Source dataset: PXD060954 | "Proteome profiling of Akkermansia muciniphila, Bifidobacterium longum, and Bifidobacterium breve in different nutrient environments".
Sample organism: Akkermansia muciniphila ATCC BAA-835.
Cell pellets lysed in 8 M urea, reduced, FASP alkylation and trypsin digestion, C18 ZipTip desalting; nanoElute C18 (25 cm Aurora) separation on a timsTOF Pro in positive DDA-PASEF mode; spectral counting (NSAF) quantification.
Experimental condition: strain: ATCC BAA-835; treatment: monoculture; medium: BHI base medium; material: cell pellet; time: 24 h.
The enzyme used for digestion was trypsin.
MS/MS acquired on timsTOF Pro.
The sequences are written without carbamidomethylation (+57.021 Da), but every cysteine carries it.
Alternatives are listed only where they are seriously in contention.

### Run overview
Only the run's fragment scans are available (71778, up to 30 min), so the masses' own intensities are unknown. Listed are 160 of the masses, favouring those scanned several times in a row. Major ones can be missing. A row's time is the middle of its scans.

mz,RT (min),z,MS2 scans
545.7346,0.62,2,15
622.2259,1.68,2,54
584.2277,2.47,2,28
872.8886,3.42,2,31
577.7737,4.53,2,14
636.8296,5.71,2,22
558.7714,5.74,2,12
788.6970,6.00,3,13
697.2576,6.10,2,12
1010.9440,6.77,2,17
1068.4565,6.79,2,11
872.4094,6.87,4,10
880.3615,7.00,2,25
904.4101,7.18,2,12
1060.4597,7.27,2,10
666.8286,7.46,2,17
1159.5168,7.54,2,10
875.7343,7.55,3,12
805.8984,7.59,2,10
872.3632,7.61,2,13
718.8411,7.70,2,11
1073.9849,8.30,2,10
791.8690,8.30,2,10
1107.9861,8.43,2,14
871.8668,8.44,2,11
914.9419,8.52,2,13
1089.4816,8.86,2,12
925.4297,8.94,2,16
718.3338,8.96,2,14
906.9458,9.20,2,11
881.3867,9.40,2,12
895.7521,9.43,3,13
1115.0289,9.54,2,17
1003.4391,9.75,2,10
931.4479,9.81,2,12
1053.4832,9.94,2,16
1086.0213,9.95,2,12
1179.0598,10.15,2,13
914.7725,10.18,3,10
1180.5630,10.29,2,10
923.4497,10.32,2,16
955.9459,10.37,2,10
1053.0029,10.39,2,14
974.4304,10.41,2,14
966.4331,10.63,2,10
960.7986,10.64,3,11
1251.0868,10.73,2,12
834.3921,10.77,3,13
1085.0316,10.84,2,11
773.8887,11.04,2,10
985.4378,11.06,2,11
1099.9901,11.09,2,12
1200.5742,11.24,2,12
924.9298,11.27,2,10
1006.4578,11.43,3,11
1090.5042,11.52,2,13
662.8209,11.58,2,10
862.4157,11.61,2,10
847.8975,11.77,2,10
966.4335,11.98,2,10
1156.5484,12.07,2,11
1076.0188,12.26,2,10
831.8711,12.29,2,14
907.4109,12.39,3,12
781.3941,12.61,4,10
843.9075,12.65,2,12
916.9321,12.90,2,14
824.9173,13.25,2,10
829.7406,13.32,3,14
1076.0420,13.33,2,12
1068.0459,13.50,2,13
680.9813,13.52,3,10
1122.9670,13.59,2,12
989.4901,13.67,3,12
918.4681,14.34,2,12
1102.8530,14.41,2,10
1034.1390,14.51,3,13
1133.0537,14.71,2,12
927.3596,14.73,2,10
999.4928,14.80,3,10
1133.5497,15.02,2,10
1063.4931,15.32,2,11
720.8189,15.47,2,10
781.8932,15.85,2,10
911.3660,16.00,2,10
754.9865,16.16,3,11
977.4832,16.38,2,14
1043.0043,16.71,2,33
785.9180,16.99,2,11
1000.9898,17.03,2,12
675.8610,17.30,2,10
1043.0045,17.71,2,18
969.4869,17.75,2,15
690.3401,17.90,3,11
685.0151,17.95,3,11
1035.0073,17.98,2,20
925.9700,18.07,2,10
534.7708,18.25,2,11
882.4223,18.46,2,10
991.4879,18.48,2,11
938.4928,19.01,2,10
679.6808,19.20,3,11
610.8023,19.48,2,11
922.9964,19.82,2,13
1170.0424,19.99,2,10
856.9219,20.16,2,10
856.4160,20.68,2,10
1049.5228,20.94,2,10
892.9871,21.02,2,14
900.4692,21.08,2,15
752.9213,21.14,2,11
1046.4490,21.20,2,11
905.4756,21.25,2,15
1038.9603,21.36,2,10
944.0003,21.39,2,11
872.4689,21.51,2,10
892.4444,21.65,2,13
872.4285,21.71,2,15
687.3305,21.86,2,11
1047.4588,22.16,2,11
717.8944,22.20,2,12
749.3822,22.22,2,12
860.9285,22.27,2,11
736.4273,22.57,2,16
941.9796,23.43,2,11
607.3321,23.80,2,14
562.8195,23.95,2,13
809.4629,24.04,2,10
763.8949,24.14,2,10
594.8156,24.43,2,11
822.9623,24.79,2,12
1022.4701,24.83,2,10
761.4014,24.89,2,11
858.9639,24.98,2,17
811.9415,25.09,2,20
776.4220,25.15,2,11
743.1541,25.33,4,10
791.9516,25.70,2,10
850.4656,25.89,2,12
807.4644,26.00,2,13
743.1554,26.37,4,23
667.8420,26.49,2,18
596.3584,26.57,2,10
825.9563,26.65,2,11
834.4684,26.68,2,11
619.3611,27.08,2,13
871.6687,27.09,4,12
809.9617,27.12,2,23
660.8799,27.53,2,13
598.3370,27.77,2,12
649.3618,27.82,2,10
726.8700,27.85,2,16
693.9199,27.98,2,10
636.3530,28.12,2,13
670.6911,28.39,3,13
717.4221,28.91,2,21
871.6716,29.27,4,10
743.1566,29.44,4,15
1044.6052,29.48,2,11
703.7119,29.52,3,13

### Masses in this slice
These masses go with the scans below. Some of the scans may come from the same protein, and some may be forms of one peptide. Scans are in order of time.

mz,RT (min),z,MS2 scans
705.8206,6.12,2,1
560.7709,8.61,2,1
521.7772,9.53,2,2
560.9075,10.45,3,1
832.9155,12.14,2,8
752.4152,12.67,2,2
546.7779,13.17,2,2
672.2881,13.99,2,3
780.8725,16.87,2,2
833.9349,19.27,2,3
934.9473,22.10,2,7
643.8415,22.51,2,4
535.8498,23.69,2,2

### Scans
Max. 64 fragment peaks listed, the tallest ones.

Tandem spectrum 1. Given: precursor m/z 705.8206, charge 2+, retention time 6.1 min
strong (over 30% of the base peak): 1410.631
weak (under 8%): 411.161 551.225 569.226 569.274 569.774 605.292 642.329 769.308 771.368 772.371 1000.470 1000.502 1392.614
Interpreted peaks:
1410.631 → parent+
1000.470 → y10+
411.161 → b4+
769.308 → b8+
771.368 → y7+
642.329 → y6+
569.274 → y11++
569.226 → b6+
551.225 → b6-H2O+
ID: DSAHSAAEHGVSSR
Probability: 90%

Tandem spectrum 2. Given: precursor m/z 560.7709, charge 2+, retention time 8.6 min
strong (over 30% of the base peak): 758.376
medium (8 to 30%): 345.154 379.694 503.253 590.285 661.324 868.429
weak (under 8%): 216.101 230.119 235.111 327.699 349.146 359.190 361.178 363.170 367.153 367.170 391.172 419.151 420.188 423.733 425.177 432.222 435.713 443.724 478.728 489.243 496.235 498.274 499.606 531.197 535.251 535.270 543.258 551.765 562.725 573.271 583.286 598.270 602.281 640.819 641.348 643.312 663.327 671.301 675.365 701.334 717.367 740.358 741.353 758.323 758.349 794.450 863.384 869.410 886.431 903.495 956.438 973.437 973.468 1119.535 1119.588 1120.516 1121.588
Interpreted peaks:
758.376 → y8+
661.324 → y7+
345.154 → b3-H2O+
590.285 → y6+
868.429 → y9-H2O+
503.253 → y5+
379.694 → y8++
886.431 → y9+
869.410 → y9-NH3+
551.765 → parent-H2O++
361.178 → y3+
363.170 → b3+
741.353 → y8-NH3+
740.358 → y8-H2O+
235.111 → b2+
432.222 → y4+
478.728 → y10-NH3++
973.468 → y10+
643.312 → y7-H2O+
573.271 → y6-NH3+
443.724 → y9++
956.438 → y10-NH3+
ID: FSQPASAAADR
Probability: 99%

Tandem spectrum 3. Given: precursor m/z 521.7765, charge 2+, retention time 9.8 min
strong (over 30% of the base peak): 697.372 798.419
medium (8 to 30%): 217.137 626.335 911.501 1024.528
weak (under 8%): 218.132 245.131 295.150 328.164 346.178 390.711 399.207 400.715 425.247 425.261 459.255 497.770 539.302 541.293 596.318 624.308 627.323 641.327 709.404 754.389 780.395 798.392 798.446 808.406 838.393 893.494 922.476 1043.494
Interpreted peaks:
798.419 → y7+
697.372 → y6+
626.335 → y5+
217.137 → a2+
911.501 → y8+
539.302 → y4+
346.178 → b3+
295.150 → y2-NH3+
893.494 → y8-H2O+
399.207 → b4-H2O+
245.131 → b2+
425.261 → y3+
390.711 → y7-H2O++
ID: MITASNLHR
Probability: 99%

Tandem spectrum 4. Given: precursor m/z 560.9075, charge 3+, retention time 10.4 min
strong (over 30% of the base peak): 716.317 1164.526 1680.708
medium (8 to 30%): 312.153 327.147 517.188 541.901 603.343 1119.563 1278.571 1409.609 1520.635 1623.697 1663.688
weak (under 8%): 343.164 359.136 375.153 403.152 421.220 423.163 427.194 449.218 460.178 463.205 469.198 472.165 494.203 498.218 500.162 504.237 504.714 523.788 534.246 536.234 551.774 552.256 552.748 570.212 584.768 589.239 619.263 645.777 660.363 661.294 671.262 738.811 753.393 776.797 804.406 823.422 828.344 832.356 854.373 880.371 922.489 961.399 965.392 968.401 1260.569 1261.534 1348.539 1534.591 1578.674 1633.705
Interpreted peaks: no ion series assigned
ID: unassigned

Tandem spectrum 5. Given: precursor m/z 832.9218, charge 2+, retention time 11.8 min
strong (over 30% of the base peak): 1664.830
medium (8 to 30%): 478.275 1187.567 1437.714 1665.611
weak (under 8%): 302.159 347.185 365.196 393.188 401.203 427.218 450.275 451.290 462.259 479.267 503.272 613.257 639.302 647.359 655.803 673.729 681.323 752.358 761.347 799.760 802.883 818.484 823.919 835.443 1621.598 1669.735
Interpreted peaks:
1664.830 → parent+
478.275 → b4+
1437.714 → y13+
1187.567 → y11+
365.196 → b3+
761.347 → y7+
823.919 → parent-H2O++
347.185 → b3-H2O+
427.218 → internal-LPSE
ID: LNHLPSELSGGEQQR
Probability: 90%

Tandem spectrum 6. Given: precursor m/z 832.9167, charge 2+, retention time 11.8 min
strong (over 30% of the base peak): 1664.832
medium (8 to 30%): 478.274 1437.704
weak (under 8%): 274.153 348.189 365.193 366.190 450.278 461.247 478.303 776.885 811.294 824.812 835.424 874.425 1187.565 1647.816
Same precursor as scan 5 and at about the same time. Shared peaks include scan 5's b3+, b4+, y11+ and y13+.
Interpreted peaks:
1664.832 → parent+
478.274 → b4+
1437.704 → y13+
1187.565 → y11+
365.193 → b3+
461.247 → b4-NH3+
450.278 → a4+
874.425 → y8+
ID: LNHLPSELSGGEQQR
Probability: 90%

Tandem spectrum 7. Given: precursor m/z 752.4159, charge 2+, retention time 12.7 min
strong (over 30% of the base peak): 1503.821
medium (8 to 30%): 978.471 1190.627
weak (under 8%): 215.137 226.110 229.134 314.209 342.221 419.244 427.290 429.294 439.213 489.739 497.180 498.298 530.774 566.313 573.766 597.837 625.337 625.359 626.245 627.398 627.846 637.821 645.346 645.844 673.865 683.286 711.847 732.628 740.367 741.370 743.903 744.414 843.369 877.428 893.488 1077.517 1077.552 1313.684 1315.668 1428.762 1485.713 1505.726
Interpreted peaks:
1503.821 → parent+
978.471 → y8+
1190.627 → y10+
314.209 → b3+
625.337 → y5+
427.290 → b4+
489.739 → y8++
877.428 → y7+
645.346 → y11++
1077.552 → y9+
627.398 → b6+
743.903 → parent-NH3++
740.367 → y6+
439.213 → y7++
215.137 → b2+
229.134 → y2-NH3+
ID: TLVIVTHDEHLAR
Probability: 99%

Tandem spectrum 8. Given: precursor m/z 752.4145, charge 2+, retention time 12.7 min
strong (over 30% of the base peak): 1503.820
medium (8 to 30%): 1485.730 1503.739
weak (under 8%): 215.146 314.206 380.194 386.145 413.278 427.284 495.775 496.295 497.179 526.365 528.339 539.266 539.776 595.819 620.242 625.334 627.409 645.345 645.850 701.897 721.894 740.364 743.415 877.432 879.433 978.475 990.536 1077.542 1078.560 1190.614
The same precursor as scan 7 and at about the same time. Recurring here: that scan's b6+, y5+, y6+, y7+, y8+, y9+, y10+ and y11++.
Interpreted peaks:
1503.820 → parent+
978.475 → y8+
990.536 → b9-H2O+
645.850 → y11++ iso1
1077.542 → y9+
595.819 → y10++
314.206 → b3+
645.345 → y11++
625.334 → y5+
877.432 → y7+
539.266 → y9++
740.364 → y6+
427.284 → b4+
627.409 → b6+
743.415 → parent-H2O++
1190.614 → y10+
495.775 → b9-H2O++
526.365 → b5+
496.295 → y4+
701.897 → y12++
ID: TLVIVTHDEHLAR
Probability: 99%

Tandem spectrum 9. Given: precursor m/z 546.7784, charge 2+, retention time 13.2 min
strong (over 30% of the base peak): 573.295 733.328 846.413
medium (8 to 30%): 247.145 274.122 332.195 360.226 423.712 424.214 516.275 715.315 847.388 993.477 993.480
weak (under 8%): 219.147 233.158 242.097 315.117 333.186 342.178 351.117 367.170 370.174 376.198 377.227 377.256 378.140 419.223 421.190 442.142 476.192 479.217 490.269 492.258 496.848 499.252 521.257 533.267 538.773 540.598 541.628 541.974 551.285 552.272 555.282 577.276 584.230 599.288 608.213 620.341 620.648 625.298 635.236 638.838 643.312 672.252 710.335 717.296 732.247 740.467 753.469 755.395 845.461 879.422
Interpreted peaks:
733.328 → y8+
846.413 → y9+
573.295 → y7+
516.275 → y6+
993.480 → y10+
247.145 → b2+
360.226 → b3+
274.122 → internal-LC
715.315 → y8-H2O+
332.195 → y4+
423.712 → y9++
577.276 → b5+
419.223 → y5+
555.282 → y7-H2O+
367.170 → y8++
219.147 → a2+
499.252 → y6-NH3+
421.190 → internal-FLC
370.174 → internal-PSGAG
ID: VFLCGPSGAGK
Probability: 99%

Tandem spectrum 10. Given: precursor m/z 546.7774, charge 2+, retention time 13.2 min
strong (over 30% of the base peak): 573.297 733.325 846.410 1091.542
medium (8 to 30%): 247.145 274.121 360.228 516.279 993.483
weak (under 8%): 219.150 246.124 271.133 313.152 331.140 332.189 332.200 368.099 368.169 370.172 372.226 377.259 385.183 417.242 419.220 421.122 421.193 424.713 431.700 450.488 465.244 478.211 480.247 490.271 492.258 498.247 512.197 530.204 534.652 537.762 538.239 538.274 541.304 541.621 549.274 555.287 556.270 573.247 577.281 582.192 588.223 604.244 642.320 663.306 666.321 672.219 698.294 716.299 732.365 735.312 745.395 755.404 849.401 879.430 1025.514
Same precursor as scan 9 and at about the same time. Recurring here: scan 9's b5+, y4+, y5+, y6+, y7+, y8+, y9+ and y10+.
Interpreted peaks:
846.410 → y9+
733.325 → y8+
573.297 → y7+
247.145 → b2+
993.483 → y10+
516.279 → y6+
360.228 → b3+
274.121 → internal-LC
555.287 → y7-H2O+
219.150 → a2+
370.172 → internal-PSGAG
716.299 → y8-NH3+
538.274 → parent-NH3++
478.211 → internal-FLCG
577.281 → b5+
556.270 → y7-NH3+
419.220 → y5+
313.152 → internal-PSGA
332.189 → y4+
ID: VFLCGPSGAGK
Probability: 99%

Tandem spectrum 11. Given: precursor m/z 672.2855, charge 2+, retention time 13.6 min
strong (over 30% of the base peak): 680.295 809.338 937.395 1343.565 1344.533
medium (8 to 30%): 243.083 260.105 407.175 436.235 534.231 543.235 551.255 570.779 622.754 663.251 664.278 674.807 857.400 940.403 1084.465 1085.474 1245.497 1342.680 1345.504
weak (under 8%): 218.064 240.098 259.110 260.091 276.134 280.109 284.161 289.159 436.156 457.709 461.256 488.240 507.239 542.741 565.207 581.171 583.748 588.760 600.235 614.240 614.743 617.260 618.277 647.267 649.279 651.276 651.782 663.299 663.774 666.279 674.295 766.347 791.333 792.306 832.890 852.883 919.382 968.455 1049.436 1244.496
Interpreted peaks:
1343.565 → parent+
809.338 → y6+
680.295 → y5+
937.395 → y7+
622.754 → y9++
1085.474 → y8+ iso1
551.255 → y4+
1084.465 → y8+
664.278 → b5+
407.175 → b3+
436.235 → y3+
260.105 → b2+
534.231 → y4-NH3+
1244.496 → y9+
614.743 → y9-NH3++ iso1
542.741 → y8++
919.382 → y7-H2O+
614.240 → y9-NH3++
289.159 → y2+
565.207 → internal-CFQE
663.774 → parent-NH3++
792.306 → y6-NH3+
791.333 → y6-H2O+
ID: VCFQEEDFNR
Probability: 99%

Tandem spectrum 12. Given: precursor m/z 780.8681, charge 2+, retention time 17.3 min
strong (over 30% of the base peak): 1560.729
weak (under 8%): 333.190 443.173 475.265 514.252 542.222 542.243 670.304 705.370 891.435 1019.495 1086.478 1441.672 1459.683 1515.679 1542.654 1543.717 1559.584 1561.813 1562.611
Interpreted peaks:
1560.729 → parent+
1459.683 → y13+
1019.495 → y9+
670.304 → b6+
891.435 → y8+
333.190 → y2+
443.173 → b4+
542.243 → b5+
475.265 → y4+
514.252 → a5+
1086.478 → b10+
705.370 → y6+
1441.672 → y13-H2O+
ID: TPEDVQGEMVAAWK
Probability: 99%

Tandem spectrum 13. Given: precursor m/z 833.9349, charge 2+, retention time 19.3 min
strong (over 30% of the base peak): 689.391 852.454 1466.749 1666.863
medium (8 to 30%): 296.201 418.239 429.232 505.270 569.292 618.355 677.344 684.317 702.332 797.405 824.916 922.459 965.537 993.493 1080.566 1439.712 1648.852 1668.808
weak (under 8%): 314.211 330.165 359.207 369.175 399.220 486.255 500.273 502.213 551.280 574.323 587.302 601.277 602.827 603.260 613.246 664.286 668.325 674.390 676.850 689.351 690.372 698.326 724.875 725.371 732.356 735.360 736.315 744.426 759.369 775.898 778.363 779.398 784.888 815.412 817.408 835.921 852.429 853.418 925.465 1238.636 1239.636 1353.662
Interpreted peaks:
1666.863 → parent+
689.391 → y7+
1466.749 → y14+
852.454 → y8+
702.332 → b7+
618.355 → y6+
418.239 → y4+
797.405 → b8-H2O+
1080.566 → y10+
505.270 → y5+
965.537 → y9+
429.232 → b4+
569.292 → b6-H2O+
684.317 → b7-H2O+
587.302 → b6+
1353.662 → y13+
725.371 → y14-NH3++
314.211 → b3+
815.412 → b8+
486.255 → b5+
724.875 → y14-H2O++
1239.636 → y12+ iso1
330.165 → internal-TID
1238.636 → y12+
668.325 → y13-H2O++
ID: VTIDGTDIYALSATAR
Probability: 99%
Another precursor seems to contribute: LLSPYVAPYDATSIR, charge 2, m/z 833.44; its peaks: b5+ 574.323, b7+ 744.426, y8+ 922.459, y9+ 993.493, y13+ 1439.712

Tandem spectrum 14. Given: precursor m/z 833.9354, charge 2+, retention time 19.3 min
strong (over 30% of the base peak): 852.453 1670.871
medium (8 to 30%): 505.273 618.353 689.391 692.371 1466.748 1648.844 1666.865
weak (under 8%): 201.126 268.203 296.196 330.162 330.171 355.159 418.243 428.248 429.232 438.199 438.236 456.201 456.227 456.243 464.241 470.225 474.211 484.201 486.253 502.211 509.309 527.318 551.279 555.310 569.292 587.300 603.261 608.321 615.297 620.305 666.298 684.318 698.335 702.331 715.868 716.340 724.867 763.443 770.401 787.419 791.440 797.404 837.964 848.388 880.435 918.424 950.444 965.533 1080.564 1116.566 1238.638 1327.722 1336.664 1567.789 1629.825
Same precursor as scan 13 and at about the same time. The peaks in common include scan 13's y5+, y6+, y7+, y8+, y9+, y10+, y12+ and y14+.
Interpreted peaks:
852.453 → y8+
689.391 → y7+
618.353 → y6+
505.273 → y5+
1666.865 → parent+
1466.748 → y14+
702.331 → b7+
429.232 → b4+
684.318 → b7-H2O+
965.533 → y9+
569.292 → b6-H2O+
1080.564 → y10+
1567.789 → y15+
797.404 → b8-H2O+
296.196 → b3-H2O+
1238.638 → y12+
486.253 → b5+
418.243 → y4+
201.126 → b2+
724.867 → y14-H2O++
587.300 → b6+
330.171 → y3-NH3+
ID: VTIDGTDIYALSATAR
Probability: 99%

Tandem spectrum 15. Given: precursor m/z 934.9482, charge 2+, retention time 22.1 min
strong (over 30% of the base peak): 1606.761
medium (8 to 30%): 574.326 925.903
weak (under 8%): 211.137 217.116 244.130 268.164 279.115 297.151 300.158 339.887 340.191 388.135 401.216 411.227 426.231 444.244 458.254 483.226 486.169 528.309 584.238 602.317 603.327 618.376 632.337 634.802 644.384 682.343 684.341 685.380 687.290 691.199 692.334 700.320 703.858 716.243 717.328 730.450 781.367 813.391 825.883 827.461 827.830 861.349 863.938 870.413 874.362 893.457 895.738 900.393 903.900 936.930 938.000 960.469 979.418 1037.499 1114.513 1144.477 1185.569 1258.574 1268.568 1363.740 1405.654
Interpreted peaks:
1606.761 → y13+
574.326 → a5+
401.216 → y3+
870.413 → y7+
1114.513 → b9+
684.341 → y5+
1185.569 → b10+
602.317 → b5+
ID: YVPLEPNWDAPWPER
Probability: 90%

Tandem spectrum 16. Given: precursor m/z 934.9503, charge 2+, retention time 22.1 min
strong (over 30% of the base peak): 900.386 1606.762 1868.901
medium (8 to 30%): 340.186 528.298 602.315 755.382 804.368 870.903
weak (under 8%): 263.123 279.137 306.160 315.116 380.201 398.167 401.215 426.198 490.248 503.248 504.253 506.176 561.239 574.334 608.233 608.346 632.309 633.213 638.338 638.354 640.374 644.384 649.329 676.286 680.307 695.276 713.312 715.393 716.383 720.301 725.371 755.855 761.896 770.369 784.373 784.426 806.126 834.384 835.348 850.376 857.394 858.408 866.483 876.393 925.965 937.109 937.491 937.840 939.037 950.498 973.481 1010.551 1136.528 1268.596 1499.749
Same precursor as scan 15 and at about the same time. Recurring here: that scan's b5+, y3+ and y13+.
Interpreted peaks:
1606.762 → y13+
1868.901 → parent+
602.315 → b5+
340.186 → internal-PLE
755.382 → y6+
401.215 → y3+
925.965 → parent-H2O++
ID: YVPLEPNWDAPWPER
Probability: 90%

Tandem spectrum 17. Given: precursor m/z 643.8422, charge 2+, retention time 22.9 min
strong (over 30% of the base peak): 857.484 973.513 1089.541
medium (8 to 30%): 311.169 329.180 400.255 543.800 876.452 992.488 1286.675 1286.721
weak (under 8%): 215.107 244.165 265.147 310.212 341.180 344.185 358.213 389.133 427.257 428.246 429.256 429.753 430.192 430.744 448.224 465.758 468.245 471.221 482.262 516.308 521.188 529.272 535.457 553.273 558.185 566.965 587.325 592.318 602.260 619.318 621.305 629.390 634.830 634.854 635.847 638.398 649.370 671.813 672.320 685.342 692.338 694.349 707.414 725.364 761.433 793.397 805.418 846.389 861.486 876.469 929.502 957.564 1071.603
Interpreted peaks:
973.513 → y9+
543.800 → y10++
1286.675 → parent+
692.338 → y6+
805.418 → y7+
634.830 → parent-H2O++
482.262 → b5+
876.469 → y8+
468.245 → internal-PALAD
621.305 → y5+
358.213 → y3-NH3+
ID: EALPALADMLSR
Probability: 99%

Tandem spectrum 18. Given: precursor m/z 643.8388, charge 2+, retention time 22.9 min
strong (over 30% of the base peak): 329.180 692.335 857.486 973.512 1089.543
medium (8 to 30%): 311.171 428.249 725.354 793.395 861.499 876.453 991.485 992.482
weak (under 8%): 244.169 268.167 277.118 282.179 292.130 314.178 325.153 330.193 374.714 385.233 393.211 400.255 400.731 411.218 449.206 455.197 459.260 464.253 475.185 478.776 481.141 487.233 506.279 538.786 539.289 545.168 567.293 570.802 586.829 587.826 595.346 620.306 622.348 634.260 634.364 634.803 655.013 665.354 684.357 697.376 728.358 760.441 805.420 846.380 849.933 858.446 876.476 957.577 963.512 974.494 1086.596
Same precursor as scan 17 and at about the same time. The peaks in common include scan 17's y6+, y7+, y8+ and y9+.
Interpreted peaks:
973.512 → y9+
692.335 → y6+
876.453 → y8+
1086.596 → y10+
506.279 → y4+
858.446 → y8-H2O+
393.211 → b4-H2O+
805.420 → y7+
595.346 → b6+
282.179 → internal-ALP
570.802 → y11-NH3++
464.253 → b5-H2O+
411.218 → b4+
ID: EALPALADMLSR
Probability: 99%
Another precursor seems to contribute: LTNVPMLEVLR, charge 2, m/z 642.87; its peaks: b3+ 329.180, b4+ 428.249, y6+ 760.441, y7+ 857.486

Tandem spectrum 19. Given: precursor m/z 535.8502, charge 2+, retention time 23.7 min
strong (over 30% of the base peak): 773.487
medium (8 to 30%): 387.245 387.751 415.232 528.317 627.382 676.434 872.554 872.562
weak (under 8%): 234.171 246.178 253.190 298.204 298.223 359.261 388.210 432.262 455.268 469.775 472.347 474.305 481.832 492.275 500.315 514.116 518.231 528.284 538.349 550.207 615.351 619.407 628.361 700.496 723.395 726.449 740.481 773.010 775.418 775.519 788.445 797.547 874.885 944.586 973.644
Interpreted peaks:
773.487 → y7+
627.382 → internal-PGFLLV
676.434 → y6+
528.317 → internal-PGFLL
872.562 → y8+
415.232 → internal-PGFL
387.245 → y7++
359.261 → y3+
298.204 → b3+
472.347 → y4+
619.407 → y5+
246.178 → y2+
ID: VVVPGFLLVK
Probability: 99%

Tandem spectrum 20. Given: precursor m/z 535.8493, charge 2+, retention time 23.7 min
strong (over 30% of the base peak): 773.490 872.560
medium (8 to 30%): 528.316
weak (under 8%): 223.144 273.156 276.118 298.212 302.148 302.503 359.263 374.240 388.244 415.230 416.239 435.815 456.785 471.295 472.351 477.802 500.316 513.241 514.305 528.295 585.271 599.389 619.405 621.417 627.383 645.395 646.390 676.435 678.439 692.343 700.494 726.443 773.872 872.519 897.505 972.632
The same precursor as scan 19 and at about the same time. The peaks in common include that scan's b3+, y3+, y4+, y6+, y7+ and y8+.
Interpreted peaks:
773.490 → y7+
872.560 → y8+
528.316 → internal-PGFLL
676.435 → y6+
627.383 → internal-PGFLLV
298.212 → b3+
415.230 → internal-PGFL
472.351 → y4+
302.148 → internal-PGF
359.263 → y3+
374.240 → internal-FLL
477.802 → y9-NH3++
ID: VVVPGFLLVK
Probability: 99%

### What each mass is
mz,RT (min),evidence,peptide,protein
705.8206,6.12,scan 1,DSAHSAAEHGVSSR,SLA1 homology domain-containing protein (B2ULT7)
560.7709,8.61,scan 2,FSQPASAAADR,SLA1 homology domain-containing protein (B2ULT7)
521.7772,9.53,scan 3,MITASNLHR,ABC transporter related (B2UNC9)
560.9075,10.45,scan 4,unassigned,-
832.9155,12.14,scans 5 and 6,LNHLPSELSGGEQQR,ABC transporter related (B2UNC9)
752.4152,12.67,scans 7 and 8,TLVIVTHDEHLAR,ABC transporter related (B2UNC9)
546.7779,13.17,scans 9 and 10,VFLCGPSGAGK,ABC transporter related (B2UNC9)
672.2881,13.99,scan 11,VCFQEEDFNR,SLA1 homology domain-containing protein (B2ULT7)
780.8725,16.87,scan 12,TPEDVQGEMVAAWK,SLA1 homology domain-containing protein (B2ULT7)
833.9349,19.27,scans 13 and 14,VTIDGTDIYALSATAR,ABC transporter related (B2UNC9)
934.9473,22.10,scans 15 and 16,YVPLEPNWDAPWPER,SLA1 homology domain-containing protein (B2ULT7)
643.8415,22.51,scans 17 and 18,EALPALADMLSR,SLA1 homology domain-containing protein (B2ULT7)
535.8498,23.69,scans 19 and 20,VVVPGFLLVK,SLA1 homology domain-containing protein (B2ULT7)

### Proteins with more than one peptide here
- Scans 1, 2, 11, 12, 15, 16, 17, 18, 19 and 20: 7 peptides of SLA1 homology domain-containing protein (Amuc_0137, B2ULT7). These scans cover residues 153-177, 241-250, 343-368, 420-433 and 441-451 of its 456 residues.
- Scans 3, 5, 6, 7, 8, 9, 10, 13 and 14: 5 peptides of ABC transporter related (Amuc_0403, B2UNC9). These scans cover residues 1-9, 34-44, 62-77, 132-146 and 191-203 of its 217 residues.